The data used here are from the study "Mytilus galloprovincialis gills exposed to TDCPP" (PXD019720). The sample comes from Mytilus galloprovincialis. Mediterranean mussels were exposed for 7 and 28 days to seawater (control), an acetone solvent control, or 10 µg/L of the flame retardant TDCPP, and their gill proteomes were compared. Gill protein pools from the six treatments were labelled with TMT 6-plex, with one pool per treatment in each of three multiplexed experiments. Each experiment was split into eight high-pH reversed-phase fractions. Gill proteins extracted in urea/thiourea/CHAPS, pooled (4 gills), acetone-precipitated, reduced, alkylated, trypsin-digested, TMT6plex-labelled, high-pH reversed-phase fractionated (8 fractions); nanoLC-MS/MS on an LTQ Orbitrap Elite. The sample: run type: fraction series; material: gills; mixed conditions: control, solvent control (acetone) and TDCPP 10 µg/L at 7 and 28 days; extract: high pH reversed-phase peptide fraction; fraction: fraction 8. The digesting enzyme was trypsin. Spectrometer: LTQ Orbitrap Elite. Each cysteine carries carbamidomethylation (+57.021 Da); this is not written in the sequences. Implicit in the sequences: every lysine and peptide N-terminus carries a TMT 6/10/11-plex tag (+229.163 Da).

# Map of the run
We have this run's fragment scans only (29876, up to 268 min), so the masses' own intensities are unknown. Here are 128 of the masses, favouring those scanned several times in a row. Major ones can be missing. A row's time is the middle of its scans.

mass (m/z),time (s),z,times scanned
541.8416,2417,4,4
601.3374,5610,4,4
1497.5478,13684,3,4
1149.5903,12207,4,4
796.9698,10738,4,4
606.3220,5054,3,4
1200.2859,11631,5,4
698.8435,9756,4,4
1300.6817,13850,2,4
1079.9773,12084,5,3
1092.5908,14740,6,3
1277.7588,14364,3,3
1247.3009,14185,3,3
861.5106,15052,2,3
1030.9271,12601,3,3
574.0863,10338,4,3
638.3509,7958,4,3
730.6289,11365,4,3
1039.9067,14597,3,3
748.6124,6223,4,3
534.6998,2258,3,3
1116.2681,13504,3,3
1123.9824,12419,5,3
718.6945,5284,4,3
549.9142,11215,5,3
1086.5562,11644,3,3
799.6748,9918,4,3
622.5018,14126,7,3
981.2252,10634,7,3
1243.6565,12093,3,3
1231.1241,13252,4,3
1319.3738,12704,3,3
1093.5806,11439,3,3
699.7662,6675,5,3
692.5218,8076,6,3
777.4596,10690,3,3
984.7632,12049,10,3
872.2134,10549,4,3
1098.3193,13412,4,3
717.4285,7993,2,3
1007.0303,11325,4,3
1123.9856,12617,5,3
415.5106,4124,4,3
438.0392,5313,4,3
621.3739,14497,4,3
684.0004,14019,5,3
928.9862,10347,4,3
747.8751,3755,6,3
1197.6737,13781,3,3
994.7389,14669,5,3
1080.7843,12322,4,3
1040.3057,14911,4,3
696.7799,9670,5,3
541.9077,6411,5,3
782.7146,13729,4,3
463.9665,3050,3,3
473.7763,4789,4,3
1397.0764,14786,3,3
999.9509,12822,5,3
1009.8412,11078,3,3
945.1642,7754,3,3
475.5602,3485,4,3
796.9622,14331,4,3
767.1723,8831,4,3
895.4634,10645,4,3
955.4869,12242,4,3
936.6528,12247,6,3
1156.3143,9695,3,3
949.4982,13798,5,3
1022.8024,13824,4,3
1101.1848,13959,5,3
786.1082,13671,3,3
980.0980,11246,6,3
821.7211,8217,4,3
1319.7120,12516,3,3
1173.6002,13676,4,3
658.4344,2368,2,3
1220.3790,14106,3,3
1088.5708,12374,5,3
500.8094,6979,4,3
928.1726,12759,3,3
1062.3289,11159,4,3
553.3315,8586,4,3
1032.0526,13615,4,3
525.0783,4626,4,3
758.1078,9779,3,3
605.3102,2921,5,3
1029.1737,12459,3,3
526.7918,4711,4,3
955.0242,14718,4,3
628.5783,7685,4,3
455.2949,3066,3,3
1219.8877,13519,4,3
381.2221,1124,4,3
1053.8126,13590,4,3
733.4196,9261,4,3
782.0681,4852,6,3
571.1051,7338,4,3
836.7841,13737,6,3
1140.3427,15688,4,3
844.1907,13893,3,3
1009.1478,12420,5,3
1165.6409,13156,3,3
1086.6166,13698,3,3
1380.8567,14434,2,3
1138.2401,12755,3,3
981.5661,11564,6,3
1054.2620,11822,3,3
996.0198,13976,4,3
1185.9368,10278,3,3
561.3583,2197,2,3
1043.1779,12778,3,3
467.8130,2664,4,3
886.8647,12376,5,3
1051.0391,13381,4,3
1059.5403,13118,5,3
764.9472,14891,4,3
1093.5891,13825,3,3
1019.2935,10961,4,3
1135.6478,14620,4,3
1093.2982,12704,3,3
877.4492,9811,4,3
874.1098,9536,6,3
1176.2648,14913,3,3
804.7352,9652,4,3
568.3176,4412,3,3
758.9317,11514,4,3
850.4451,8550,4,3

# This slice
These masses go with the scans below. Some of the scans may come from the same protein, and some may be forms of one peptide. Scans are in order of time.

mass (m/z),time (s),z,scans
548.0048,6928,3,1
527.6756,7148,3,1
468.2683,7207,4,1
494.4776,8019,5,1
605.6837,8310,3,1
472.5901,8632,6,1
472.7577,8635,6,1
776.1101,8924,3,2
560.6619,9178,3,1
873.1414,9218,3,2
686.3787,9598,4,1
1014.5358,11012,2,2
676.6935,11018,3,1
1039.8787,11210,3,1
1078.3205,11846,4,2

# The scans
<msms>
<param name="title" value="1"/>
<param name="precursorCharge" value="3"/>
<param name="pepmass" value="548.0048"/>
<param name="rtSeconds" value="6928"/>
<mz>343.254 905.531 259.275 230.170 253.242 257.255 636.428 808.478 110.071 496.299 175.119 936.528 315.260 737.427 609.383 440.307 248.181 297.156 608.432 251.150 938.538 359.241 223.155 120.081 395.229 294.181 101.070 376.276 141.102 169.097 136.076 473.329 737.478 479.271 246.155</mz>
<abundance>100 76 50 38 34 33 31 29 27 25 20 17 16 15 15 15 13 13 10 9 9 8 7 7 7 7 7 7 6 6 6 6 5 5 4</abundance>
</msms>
Proposed peptides:
1) LPPVTPAQIHIAR (0.99)
Source protein: Radial spoke head protein 4A (MGAL_10B056313, A0A8B6FT60)
Assignments: 175.119: y1, 246.155: y2, 359.241: y3, 496.299: y4, 609.383: y5, 808.478: y7, 905.531: y8, 343.254: b1, 440.307: b2, 636.428: b4, 737.478: b5, 479.271: y4-NH3, 315.260: a1, 608.432: a4, 141.102: PA-CO internal, 169.097: PA internal, 223.155: IH-CO internal, 251.150: IH internal, 294.181: PPV internal, 297.156: PAQ internal, 395.229: PPVT internal, 101.070: imm(Q), 110.071: imm(H), 230.170: cleaved tag

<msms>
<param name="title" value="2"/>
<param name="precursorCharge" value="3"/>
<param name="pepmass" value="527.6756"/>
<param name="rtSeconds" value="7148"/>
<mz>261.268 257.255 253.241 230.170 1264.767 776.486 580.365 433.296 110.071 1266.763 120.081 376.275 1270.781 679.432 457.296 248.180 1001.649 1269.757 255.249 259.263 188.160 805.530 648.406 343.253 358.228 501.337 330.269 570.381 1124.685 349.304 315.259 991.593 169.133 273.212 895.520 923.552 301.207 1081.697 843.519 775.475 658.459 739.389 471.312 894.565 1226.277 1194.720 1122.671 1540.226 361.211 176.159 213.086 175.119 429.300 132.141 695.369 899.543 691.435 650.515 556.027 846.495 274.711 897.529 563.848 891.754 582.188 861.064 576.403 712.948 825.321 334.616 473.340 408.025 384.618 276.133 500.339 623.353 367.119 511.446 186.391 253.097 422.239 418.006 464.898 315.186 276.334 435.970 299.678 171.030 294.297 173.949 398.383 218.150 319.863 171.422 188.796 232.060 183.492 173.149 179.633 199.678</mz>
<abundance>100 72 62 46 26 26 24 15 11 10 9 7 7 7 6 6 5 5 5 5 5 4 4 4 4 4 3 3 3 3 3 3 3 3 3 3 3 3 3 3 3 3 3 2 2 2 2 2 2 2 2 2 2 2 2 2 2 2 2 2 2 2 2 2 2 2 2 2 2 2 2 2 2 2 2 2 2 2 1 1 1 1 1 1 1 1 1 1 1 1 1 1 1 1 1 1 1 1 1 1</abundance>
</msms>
Proposed peptides:
1) AKFPVFGK (0.99)
Source protein: Glutathione peroxidase (MGAL_10B036221, A0A8B6CXK4)
Assignments: 376.275: y1, 433.296: y2, 580.365: y3, 679.432: y4, 776.486: y5, 923.552: y6, 301.207: b1, 658.459: b2, 805.530: b3, 1001.649: b5, 273.212: a1, 120.081: imm(F), 230.170: cleaved tag

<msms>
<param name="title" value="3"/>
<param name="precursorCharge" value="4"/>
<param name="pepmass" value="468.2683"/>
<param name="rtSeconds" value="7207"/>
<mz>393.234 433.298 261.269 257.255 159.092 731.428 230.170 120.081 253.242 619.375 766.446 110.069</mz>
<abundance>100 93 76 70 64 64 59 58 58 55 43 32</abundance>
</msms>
Proposed peptides:
1) YPLQHVHFWGK (0.95)
Source protein: Radial spoke head protein 4A (MGAL_10B056313, A0A8B6FT60)
Assignments: 433.298: y2, 619.375: y3, 766.446: y4, 393.234: b1, 731.428: b4, 110.069: imm(H), 120.081: imm(F), 159.092: imm(W), 230.170: cleaved tag

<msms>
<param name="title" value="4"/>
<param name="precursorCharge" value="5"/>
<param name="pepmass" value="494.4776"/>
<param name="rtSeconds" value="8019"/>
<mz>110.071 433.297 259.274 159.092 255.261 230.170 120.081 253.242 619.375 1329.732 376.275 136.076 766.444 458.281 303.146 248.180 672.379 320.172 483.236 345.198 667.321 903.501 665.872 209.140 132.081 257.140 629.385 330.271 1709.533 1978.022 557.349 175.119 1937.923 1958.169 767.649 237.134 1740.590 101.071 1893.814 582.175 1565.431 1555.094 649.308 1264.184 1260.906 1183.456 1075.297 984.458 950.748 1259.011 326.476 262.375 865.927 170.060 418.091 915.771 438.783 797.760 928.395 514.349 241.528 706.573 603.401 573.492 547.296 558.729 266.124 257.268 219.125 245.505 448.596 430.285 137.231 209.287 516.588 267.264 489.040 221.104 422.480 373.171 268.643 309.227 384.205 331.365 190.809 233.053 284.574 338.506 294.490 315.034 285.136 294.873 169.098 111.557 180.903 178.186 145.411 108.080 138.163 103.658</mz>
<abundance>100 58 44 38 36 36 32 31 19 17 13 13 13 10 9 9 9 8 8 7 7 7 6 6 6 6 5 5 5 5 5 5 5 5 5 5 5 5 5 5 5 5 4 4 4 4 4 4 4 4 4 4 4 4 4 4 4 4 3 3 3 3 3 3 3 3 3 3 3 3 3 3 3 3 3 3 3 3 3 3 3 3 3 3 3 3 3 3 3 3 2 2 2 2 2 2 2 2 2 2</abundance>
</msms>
Compared with scan 3, the neutral mass is about 598.31 Da heavier. Shared peaks include that scan's y2, y3 and y4. Shifted by that mass: scan 3's b4 to 1329.732 (b9 here).
Proposed peptides:
1) DLVDRYPLQHVHFWGK (0.99)
Source protein: Radial spoke head protein 4A (MGAL_10B056313, A0A8B6FT60)
Assignments: 376.275: y1, 433.297: y2, 619.375: y3, 766.444: y4, 903.501: y5, 345.198: b1, 458.281: b2, 557.349: b3, 672.379: b4, 1329.732: b9, 430.285: a2, 209.140: HV-CO internal, 237.134: HV internal, 257.140: HF-CO internal, 266.124: QH internal, 285.136: HF internal, 320.172: RY internal, 384.205: VHF internal, 101.071: imm(Q), 110.071: imm(H), 120.081: imm(F), 136.076: imm(Y), 159.092: imm(W), 230.170: cleaved tag

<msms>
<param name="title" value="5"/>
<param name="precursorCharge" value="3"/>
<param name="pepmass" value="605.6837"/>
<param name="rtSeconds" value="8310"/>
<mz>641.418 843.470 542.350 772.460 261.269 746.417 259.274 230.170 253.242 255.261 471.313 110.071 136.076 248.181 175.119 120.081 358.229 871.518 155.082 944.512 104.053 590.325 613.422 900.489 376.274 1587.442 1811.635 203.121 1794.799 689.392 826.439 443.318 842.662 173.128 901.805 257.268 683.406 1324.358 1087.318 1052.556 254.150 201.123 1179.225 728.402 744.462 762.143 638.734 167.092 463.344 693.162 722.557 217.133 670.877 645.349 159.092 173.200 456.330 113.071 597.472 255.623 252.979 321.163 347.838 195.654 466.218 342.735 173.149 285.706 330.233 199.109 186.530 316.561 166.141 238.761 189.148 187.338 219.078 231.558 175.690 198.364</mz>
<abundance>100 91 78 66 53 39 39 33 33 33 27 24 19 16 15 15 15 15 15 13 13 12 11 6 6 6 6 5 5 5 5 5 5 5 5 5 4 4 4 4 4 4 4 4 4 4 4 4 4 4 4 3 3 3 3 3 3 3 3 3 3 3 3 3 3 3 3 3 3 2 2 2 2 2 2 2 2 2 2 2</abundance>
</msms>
Proposed peptides:
1) QLAVMVTPGVSQSLR (0.99)
Source protein: glycogenin glucosyltransferase (MGAL_10B032367, A0A8B6FJH9)
Assignments: 175.119: y1, 590.325: y5, 689.392: y6, 746.417: y7, 843.470: y8, 944.512: y9, 358.229: b1, 471.313: b2, 542.350: b3, 641.418: b4, 772.460: b5, 728.402: y7-H2O, 826.439: y8-NH3, 330.233: a1, 443.318: a2, 613.422: a4, 744.462: a5, 155.082: PG internal, 173.128: VT-CO internal, 199.109: TP internal, 201.123: VT internal, 254.150: PGV internal, 104.053: imm(M), 230.170: cleaved tag

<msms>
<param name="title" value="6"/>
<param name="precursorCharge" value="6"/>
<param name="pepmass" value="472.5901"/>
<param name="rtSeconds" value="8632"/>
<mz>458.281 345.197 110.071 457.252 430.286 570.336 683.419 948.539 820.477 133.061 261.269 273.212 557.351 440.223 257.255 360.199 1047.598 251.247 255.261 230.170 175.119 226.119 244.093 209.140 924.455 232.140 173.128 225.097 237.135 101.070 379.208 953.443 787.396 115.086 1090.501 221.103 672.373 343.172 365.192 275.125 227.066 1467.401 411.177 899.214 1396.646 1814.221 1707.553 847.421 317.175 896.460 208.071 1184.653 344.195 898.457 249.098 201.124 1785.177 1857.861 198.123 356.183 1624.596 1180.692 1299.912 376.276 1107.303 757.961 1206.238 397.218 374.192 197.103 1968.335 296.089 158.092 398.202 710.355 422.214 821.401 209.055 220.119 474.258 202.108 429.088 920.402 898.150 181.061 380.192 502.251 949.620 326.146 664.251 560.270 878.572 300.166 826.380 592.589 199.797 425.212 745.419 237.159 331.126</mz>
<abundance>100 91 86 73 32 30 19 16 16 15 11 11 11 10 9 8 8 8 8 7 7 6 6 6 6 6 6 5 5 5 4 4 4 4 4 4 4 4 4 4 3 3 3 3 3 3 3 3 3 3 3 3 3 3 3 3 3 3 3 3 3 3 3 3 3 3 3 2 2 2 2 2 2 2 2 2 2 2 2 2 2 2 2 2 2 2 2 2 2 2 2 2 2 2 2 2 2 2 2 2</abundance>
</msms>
Proposed peptides:
1) DLVDQSLSHWVHHVQHILPQGR (0.99)
Source protein: Radial spoke head protein 4A (MGAL_10B056313, A0A8B6FT60)
Assignments: 175.119: y1, 232.140: y2, 360.199: y3, 457.252: y4, 570.336: y5, 683.419: y6, 820.477: y7, 948.539: y8, 1047.598: y9, 1184.653: y10, 345.197: b1, 458.281: b2, 557.351: b3, 672.373: b4, 158.092: y1-NH3, 343.172: y3-NH3, 440.223: y4-NH3, 430.286: a2, 173.128: SL-CO internal, 197.103: SH-CO internal, 198.123: PQ-CO internal, 201.124: SL internal, 209.140: VH-CO internal, 225.097: SH internal, 226.119: PQ internal, 237.135: VH internal, 244.093: DQ internal, 275.125: HH internal, 331.126: DQS internal, 365.192: HVQ internal, 374.192: VHH internal, 379.208: QHI internal, 411.177: SHW internal, 425.212: SLSH internal, 502.251: HHVQ internal, 560.270: HWVH internal, 101.070: imm(Q), 110.071: imm(H), 230.170: cleaved tag

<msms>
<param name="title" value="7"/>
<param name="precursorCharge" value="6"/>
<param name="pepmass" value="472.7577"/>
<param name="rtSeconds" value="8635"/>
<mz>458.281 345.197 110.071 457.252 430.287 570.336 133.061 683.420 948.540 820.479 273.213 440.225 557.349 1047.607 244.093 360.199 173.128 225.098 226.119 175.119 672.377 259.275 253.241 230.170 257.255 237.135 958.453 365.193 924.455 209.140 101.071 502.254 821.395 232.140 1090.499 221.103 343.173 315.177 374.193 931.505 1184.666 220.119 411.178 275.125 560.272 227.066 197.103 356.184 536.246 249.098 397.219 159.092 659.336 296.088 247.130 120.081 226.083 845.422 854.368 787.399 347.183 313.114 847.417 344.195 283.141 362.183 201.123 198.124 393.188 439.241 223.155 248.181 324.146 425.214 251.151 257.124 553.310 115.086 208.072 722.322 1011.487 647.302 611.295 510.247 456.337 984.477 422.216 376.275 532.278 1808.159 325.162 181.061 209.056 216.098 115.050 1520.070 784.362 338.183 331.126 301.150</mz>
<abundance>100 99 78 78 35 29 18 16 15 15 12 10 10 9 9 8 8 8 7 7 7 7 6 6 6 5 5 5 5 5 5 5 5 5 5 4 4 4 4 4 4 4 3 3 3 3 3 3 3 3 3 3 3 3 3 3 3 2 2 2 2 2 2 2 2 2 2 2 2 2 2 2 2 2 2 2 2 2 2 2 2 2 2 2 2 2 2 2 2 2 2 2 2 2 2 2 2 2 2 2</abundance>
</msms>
Proposed peptides:
1) DLVDQSLSHWVHHVQHILPQGR at M+1 (0.99)
Source protein: Radial spoke head protein 4A (MGAL_10B056313, A0A8B6FT60)
Assignments: 175.119: y1, 232.140: y2, 360.199: y3, 457.252: y4, 570.336: y5, 683.420: y6, 820.479: y7, 948.540: y8, 1047.607: y9, 1184.666: y10, 345.197: b1, 458.281: b2, 557.349: b3, 672.377: b4, 343.173: y3-NH3, 439.241: y4-H2O, 440.225: y4-NH3, 553.310: y5-NH3, 931.505: y8-NH3, 430.287: a2, 173.128: SL-CO internal, 197.103: SH-CO internal, 198.124: PQ-CO internal, 201.123: SL internal, 209.140: VH-CO internal, 216.098: QS internal, 223.155: HI-CO internal, 225.098: SH internal, 226.119: PQ internal, 237.135: VH internal, 244.093: DQ internal, 247.130: HH-CO internal, 251.151: HI internal, 275.125: HH internal, 283.141: PQG internal, 313.114: DQS-H2O internal, 324.146: HW internal, 331.126: DQS internal, 338.183: LSH internal, 365.193: HVQ internal, 374.193: VHH internal, 411.178: SHW internal, 425.214: SLSH internal, 502.254: HHVQ internal, 510.247: SHWV internal, 560.272: HWVH internal, 101.071: imm(Q), 110.071: imm(H), 159.092: imm(W), 230.170: cleaved tag

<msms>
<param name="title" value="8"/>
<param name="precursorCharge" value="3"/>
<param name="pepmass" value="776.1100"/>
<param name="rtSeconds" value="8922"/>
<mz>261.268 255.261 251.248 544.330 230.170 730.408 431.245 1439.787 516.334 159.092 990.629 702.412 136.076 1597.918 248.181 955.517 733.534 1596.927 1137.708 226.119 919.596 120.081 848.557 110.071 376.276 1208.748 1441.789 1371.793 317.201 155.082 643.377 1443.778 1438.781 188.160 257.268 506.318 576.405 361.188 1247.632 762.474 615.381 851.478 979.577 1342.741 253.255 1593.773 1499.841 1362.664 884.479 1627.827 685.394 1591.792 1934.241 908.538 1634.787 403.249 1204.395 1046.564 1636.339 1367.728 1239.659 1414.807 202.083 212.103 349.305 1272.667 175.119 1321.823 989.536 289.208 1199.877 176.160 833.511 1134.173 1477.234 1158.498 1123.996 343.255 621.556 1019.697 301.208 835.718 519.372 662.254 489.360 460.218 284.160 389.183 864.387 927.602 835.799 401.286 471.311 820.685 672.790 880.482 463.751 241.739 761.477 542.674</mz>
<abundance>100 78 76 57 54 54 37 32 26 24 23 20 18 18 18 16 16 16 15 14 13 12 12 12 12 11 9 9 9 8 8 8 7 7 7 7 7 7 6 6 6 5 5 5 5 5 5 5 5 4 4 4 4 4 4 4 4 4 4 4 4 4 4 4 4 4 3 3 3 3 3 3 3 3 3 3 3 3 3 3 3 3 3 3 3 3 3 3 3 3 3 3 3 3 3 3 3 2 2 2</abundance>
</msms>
Proposed peptides:
1) SNLWPGAYAFAADKK (0.99)
Source protein: Radial spoke head protein 4A (MGAL_10B056313, A0A8B6FT60)
Assignments: 376.276: y1, 733.534: y2, 848.557: y3, 919.596: y4, 990.629: y5, 1137.708: y6, 1208.748: y7, 1371.793: y8, 1499.841: y10, 1596.927: y11, 317.201: b1, 431.245: b2, 544.330: b3, 730.408: b4, 884.479: b6, 955.517: b7, 1593.773: b13, 289.208: a1, 403.249: a2, 516.334: a3, 702.412: a4, 226.119: PGA internal, 361.188: AFAA internal, 389.183: PGAY internal, 460.218: PGAYA internal, 120.081: imm(F), 136.076: imm(Y), 159.092: imm(W), 230.170: cleaved tag, 1597.918: y11 isotope

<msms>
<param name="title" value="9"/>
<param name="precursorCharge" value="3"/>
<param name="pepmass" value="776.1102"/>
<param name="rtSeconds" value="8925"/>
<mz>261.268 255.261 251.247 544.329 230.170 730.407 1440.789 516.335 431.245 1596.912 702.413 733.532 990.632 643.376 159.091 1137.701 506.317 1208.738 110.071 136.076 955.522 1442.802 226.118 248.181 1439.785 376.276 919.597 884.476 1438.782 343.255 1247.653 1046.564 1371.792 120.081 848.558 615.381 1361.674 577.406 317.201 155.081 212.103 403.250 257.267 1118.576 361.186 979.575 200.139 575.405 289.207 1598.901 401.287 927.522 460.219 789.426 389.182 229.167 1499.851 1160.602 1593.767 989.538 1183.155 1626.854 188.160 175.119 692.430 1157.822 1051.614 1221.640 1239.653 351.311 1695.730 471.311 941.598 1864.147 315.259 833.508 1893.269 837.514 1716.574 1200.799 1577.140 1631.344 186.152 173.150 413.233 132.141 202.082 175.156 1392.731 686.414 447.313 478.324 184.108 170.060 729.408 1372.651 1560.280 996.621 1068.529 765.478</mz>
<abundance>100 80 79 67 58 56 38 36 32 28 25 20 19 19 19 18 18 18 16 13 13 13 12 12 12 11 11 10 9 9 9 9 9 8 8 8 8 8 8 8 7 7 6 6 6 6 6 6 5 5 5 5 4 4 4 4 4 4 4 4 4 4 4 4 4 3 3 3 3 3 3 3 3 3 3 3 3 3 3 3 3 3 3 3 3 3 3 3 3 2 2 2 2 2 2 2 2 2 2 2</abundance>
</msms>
The same precursor as scan 8 and at about the same time. The peaks in common include scan 8's y3, y4, y5, y6, y7, y8, y10 and y11.
Proposed peptides:
1) SNLWPGAYAFAADKK (0.99)
Source protein: Radial spoke head protein 4A (MGAL_10B056313, A0A8B6FT60)
Assignments: 376.276: y1, 733.532: y2, 848.558: y3, 919.597: y4, 990.632: y5, 1137.701: y6, 1208.738: y7, 1371.792: y8, 1499.851: y10, 1596.912: y11, 317.201: b1, 431.245: b2, 544.329: b3, 730.407: b4, 884.476: b6, 955.522: b7, 1118.576: b8, 413.233: b2-H2O, 289.207: a1, 403.250: a2, 516.335: a3, 702.413: a4, 927.522: a7, 226.118: PGA internal, 361.186: AFAA internal, 389.182: PGAY internal, 460.219: PGAYA internal, 120.081: imm(F), 136.076: imm(Y), 159.091: imm(W), 230.170: cleaved tag

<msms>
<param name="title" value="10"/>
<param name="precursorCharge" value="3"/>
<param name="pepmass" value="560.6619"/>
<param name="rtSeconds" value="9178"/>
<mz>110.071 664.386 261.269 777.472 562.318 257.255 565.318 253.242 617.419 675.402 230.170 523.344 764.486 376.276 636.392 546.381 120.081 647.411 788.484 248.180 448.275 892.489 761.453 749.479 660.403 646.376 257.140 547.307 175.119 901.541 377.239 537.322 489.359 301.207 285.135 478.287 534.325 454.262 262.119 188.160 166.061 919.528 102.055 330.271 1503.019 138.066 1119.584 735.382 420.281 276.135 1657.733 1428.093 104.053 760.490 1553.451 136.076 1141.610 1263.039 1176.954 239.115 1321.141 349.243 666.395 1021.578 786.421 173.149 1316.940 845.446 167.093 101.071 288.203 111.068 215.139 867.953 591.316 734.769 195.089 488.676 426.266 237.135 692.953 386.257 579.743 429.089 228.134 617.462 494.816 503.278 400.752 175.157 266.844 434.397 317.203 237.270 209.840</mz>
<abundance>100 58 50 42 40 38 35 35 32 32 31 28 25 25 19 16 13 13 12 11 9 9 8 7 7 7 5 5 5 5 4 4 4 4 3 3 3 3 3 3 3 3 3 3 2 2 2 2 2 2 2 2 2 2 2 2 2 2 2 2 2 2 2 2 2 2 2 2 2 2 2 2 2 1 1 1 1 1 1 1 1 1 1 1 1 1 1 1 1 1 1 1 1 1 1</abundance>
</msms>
Proposed peptides:
1) AFNLIMTHFK (0.99)
Source protein: CRAL-TRIO domain-containing protein (MGAL_10B059998, A0A8B6CI64)
Assignments: 376.276: y1, 523.344: y2, 660.403: y3, 761.453: y4, 892.489: y5, 301.207: b1, 448.275: b2, 562.318: b3, 675.402: b4, 788.484: b5, 919.528: b6, 420.281: a2, 534.325: a3, 647.411: a4, 760.490: a5, 104.053: imm(M), 110.071: imm(H), 120.081: imm(F), 230.170: cleaved tag

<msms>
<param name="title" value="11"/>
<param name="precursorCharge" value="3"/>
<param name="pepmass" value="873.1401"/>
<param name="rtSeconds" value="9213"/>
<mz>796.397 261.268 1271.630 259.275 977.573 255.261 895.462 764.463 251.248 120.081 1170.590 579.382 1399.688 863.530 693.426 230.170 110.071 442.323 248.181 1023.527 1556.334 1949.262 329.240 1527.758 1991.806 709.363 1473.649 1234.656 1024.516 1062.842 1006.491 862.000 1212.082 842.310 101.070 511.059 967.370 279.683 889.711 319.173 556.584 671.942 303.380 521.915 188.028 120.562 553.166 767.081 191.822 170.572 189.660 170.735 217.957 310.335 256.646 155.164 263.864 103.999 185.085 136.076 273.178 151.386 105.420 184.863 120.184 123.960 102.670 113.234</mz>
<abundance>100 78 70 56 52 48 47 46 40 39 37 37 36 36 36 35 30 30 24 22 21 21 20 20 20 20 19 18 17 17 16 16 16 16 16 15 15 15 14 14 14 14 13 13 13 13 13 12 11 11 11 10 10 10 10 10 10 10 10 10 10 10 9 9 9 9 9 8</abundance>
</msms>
Proposed peptides:
1) VLHNAVNLQQTFQVSGFSVSGR (0.99)
Source protein: Uncharacterized protein (MGAL_10B001073, A0A8B6H6F6)
Assignments: 319.173: y3, 709.363: y7, 796.397: y8, 895.462: y9, 1023.527: y10, 1170.590: y11, 1271.630: y12, 1399.688: y13, 1527.758: y14, 329.240: b1, 442.323: b2, 579.382: b3, 693.426: b4, 764.463: b5, 863.530: b6, 977.573: b7, 1006.491: y10-NH3, 101.070: imm(Q), 110.071: imm(H), 120.081: imm(F), 230.170: cleaved tag

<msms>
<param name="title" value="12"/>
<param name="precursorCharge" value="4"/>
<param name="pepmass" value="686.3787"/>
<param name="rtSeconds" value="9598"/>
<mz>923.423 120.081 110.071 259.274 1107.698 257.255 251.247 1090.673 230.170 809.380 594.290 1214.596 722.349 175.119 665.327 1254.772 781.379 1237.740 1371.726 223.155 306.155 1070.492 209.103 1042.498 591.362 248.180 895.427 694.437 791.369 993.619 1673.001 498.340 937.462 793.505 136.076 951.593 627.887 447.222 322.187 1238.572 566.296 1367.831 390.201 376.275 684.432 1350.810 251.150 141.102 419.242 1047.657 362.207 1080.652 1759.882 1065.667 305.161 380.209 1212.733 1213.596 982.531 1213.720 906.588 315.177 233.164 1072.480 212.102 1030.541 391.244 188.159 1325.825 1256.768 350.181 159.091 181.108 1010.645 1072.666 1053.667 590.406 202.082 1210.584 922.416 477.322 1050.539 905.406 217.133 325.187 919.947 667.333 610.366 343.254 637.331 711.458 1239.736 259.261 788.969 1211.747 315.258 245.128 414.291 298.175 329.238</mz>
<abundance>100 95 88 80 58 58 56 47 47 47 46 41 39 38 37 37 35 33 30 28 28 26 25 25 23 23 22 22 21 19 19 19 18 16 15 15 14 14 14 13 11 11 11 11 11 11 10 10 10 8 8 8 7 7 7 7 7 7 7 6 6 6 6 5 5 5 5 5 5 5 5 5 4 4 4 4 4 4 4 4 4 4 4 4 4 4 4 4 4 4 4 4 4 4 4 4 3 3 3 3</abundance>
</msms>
Proposed peptides:
1) CGFAGSNFPAHIFPSLVGRPIIR (0.99)
Source protein: Actin-related protein 2 (MGAL_10B061565, A0A8B6EGI0)
Assignments: 175.119: y1, 498.340: y4, 711.458: y6, 1010.645: y9, 1107.698: y10, 1254.772: y11, 627.887: y11++, 684.432: y12++, 1673.001: y15, 390.201: b1, 447.222: b2, 594.290: b3, 665.327: b4, 722.349: b5, 809.380: b6, 923.423: b7, 1070.492: b8, 1238.572: b10, 694.437: y6-NH3, 793.505: y7-NH3, 906.588: y8-NH3, 993.619: y9-NH3, 1090.673: y10-NH3, 1237.740: y11-NH3, 791.369: b6-H2O, 905.406: b7-H2O, 362.207: a1, 566.296: a3, 637.331: a4, 895.427: a7, 1042.498: a8, 1210.584: a10, 181.108: AH-CO internal, 202.082: SN internal, 209.103: AH internal, 217.133: FP-CO internal, 223.155: HI-CO internal, 245.128: FP internal, 251.150: HI internal, 298.175: PSL internal, 306.155: PAH internal, 322.187: AHI internal, 419.242: PAHI internal, 610.366: PSLVGR internal, 110.071: imm(H), 120.081: imm(F), 230.170: cleaved tag

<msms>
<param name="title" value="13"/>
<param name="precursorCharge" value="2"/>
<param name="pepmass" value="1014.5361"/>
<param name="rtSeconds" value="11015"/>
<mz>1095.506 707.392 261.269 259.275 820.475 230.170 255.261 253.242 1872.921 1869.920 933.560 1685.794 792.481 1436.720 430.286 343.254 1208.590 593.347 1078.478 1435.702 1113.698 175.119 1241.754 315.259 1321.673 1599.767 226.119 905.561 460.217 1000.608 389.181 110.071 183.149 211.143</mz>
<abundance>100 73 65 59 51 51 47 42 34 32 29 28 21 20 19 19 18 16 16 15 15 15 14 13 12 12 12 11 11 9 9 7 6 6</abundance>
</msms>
Proposed peptides:
1) LSYNLIPQYACAVMR (0.99)
Source protein: Radial spoke head protein 4A (MGAL_10B056313, A0A8B6FT60)
Assignments: 175.119: y1, 1095.506: y9, 1208.590: y10, 1321.673: y11, 343.254: b1, 430.286: b2, 593.347: b3, 707.392: b4, 820.475: b5, 933.560: b6, 1078.478: y9-NH3, 315.259: a1, 792.481: a5, 905.561: a6, 183.149: IP-CO internal, 211.143: IP internal, 226.119: PQ internal, 389.181: PQY internal, 460.217: PQYA internal, 230.170: cleaved tag

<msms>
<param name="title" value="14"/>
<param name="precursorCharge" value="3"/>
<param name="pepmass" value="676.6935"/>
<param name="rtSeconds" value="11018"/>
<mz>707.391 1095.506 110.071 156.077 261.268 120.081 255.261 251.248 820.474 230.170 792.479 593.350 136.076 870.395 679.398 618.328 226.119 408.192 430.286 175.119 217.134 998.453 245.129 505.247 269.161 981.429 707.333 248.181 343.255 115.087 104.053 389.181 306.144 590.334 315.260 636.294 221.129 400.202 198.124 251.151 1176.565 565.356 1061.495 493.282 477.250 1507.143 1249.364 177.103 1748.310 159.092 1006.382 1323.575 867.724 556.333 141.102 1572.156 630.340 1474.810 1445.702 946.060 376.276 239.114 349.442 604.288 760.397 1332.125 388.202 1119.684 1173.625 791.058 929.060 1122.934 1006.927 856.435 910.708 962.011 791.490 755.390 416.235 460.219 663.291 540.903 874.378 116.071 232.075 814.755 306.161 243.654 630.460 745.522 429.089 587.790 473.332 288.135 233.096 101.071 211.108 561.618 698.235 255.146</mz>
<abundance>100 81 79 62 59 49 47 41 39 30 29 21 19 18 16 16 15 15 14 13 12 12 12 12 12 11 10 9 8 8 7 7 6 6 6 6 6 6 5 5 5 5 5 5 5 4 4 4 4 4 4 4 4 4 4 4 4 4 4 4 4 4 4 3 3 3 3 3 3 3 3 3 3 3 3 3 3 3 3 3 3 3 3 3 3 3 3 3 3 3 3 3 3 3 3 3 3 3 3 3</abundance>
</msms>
Same neutral mass as scan 13, at another charge and at about the same time. Shared peaks include scan 13's b1, b2, b3, b4, b5, y1 and y9.
Proposed peptides:
1) LSYNLIPQYACAVMR (0.99)
Source protein: Radial spoke head protein 4A (MGAL_10B056313, A0A8B6FT60)
Assignments: 175.119: y1, 306.161: y2, 636.294: y5, 707.333: y6, 870.395: y7, 998.453: y8, 1095.506: y9, 343.255: b1, 430.286: b2, 593.350: b3, 707.391: b4, 820.474: b5, 388.202: y3-NH3, 981.429: y8-NH3, 315.260: a1, 565.356: a3, 679.398: a4, 792.479: a5, 389.181: PQY internal, 460.219: PQYA internal, 101.071: imm(Q), 104.053: imm(M), 136.076: imm(Y), 230.170: cleaved tag

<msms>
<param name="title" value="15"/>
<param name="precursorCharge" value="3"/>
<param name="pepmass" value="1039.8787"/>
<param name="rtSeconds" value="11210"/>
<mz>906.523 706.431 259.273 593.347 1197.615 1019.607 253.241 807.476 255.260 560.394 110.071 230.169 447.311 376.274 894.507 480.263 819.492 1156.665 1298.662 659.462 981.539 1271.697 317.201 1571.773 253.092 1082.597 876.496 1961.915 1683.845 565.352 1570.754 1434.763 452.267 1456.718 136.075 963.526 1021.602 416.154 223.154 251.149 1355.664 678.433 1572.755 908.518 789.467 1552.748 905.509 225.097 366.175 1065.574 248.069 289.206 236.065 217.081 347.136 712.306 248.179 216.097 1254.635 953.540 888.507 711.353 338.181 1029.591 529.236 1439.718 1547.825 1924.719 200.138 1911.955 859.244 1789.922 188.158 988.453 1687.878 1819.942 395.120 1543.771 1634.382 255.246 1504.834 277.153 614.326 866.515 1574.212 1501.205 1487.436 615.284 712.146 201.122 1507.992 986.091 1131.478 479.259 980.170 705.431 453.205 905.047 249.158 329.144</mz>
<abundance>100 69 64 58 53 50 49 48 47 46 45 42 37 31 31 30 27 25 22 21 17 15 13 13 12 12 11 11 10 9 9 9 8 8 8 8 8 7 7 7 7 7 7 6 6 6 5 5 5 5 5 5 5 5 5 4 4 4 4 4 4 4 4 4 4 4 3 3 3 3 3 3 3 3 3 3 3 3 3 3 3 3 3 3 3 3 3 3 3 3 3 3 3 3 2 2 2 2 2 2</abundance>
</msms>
Proposed peptides:
1) SYLLTSSTDTGTNLYDHLSCVLAK (0.99)
Source protein: Radial spoke head protein 4A (MGAL_10B056313, A0A8B6FT60)
Assignments: 376.274: y1, 447.311: y2, 560.394: y3, 659.462: y4, 819.492: y5, 906.523: y6, 1019.607: y7, 1156.665: y8, 1271.697: y9, 1434.763: y10, 1547.825: y11, 1819.942: y14, 317.201: b1, 480.263: b2, 593.347: b3, 706.431: b4, 807.476: b5, 894.507: b6, 981.539: b7, 1082.597: b8, 1197.615: b9, 1298.662: b10, 1456.718: b12, 1683.845: b14, 888.507: y6-H2O, 789.467: b5-H2O, 876.496: b6-H2O, 963.526: b7-H2O, 1552.748: b13-H2O, 289.206: a1, 452.267: a2, 565.352: a3, 678.433: a4, 866.515: a6, 953.540: a7, 201.122: LS internal, 216.097: TN internal, 217.081: TD internal, 223.154: HL-CO internal, 225.097: DH-CO internal, 248.069: SC internal, 249.158: YL-CO internal, 251.149: HL internal, 253.092: DH internal, 277.153: YL internal, 338.181: HLS internal, 347.136: SCV internal, 366.175: DHL internal, 416.154: YDH internal, 453.205: DHLS internal, 529.236: LYDH internal, 110.071: imm(H), 136.075: imm(Y), 230.169: cleaved tag

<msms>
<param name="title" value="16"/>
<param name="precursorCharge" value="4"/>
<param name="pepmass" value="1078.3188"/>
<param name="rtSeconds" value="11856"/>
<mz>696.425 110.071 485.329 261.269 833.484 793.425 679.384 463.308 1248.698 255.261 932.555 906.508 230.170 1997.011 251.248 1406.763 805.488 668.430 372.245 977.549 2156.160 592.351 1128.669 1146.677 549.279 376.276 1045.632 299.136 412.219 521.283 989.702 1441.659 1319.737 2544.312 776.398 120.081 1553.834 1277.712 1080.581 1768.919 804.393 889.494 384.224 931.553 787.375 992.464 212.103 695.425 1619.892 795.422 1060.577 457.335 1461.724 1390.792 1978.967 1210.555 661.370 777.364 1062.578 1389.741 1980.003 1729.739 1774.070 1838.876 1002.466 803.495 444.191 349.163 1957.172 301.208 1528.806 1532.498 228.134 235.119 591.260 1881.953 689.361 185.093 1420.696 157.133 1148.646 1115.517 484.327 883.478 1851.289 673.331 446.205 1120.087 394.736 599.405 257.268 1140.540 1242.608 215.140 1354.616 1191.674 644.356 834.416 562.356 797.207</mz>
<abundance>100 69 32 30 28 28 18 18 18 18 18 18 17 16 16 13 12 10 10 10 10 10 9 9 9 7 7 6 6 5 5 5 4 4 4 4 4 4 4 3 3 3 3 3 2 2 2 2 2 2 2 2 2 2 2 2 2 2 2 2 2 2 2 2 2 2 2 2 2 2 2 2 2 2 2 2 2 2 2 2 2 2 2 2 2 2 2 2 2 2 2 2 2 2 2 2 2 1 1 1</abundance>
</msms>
Proposed peptides:
1) AALPNHVITMLNNFPSNLHPMSQFSAGITALNSESK (0.99)
Source protein: Citrate synthase (MGAL_10B048303, A0A8B6C153)
Assignments: 376.276: y1, 463.308: y2, 592.351: y3, 679.384: y4, 793.425: y5, 906.508: y6, 977.549: y7, 1191.674: y9, 1248.698: y10, 1319.737: y11, 1406.763: y12, 1553.834: y13, 1768.919: y15, 1997.011: y17, 301.208: b1, 372.245: b2, 485.329: b3, 696.425: b5, 833.484: b6, 932.555: b7, 1045.632: b8, 1146.677: b9, 1277.712: b10, 1390.792: b11, 883.478: b14++, 661.370: y4-H2O, 776.398: y5-NH3, 889.494: y6-NH3, 1060.577: y8-H2O, 1389.741: y12-NH3, 1881.953: y16-H2O, 1980.003: y17-NH3, 1128.669: b9-H2O, 1080.581: b18-NH3++, 457.335: a3, 668.430: a5, 805.488: a6, 185.093: PS internal, 212.103: PN internal, 215.140: IT internal, 228.134: LN internal, 235.119: HP internal, 299.136: PSN internal, 349.163: PNH internal, 412.219: PSNL internal, 444.191: PMSQ internal, 446.205: NFPS internal, 549.279: PSNLH internal, 591.260: PMSQF internal, 110.071: imm(H), 120.081: imm(F), 230.170: cleaved tag

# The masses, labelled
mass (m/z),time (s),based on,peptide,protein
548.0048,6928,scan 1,LPPVTPAQIHIAR,Radial spoke head protein 4A (A0A8B6FT60)
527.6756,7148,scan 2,AKFPVFGK,Glutathione peroxidase (A0A8B6CXK4)
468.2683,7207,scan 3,YPLQHVHFWGK,Radial spoke head protein 4A (A0A8B6FT60)
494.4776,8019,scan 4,DLVDRYPLQHVHFWGK,Radial spoke head protein 4A (A0A8B6FT60)
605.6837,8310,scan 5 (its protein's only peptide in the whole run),QLAVMVTPGVSQSLR,glycogenin glucosyltransferase (A0A8B6FJH9) (rests on one peptide)
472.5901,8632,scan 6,DLVDQSLSHWVHHVQHILPQGR,Radial spoke head protein 4A (A0A8B6FT60)
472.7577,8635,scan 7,DLVDQSLSHWVHHVQHILPQGR at M+1,Radial spoke head protein 4A (A0A8B6FT60)
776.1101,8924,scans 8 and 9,SNLWPGAYAFAADKK,Radial spoke head protein 4A (A0A8B6FT60)
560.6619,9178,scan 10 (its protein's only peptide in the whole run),AFNLIMTHFK,CRAL-TRIO domain-containing protein (A0A8B6CI64) (rests on one peptide)
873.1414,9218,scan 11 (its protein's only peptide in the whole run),VLHNAVNLQQTFQVSGFSVSGR,Uncharacterized protein (A0A8B6H6F6) (rests on one peptide)
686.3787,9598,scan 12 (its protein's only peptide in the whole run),CGFAGSNFPAHIFPSLVGRPIIR,Actin-related protein 2 (A0A8B6EGI0) (rests on one peptide)
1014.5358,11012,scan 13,LSYNLIPQYACAVMR,Radial spoke head protein 4A (A0A8B6FT60)
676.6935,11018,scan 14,LSYNLIPQYACAVMR,Radial spoke head protein 4A (A0A8B6FT60)
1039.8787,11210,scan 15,SYLLTSSTDTGTNLYDHLSCVLAK,Radial spoke head protein 4A (A0A8B6FT60)
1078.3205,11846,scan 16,AALPNHVITMLNNFPSNLHPMSQFSAGITALNSESK,Citrate synthase (A0A8B6C153)

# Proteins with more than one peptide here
- Scans 1, 3, 4, 6, 7, 8, 9, 13, 14 and 15: 7 peptides of Radial spoke head protein 4A (MGAL_10B056313, A0A8B6FT60). These scans cover residues 24-47, 150-165, 258-270, 348-369 and 426-455 of its 528 residues.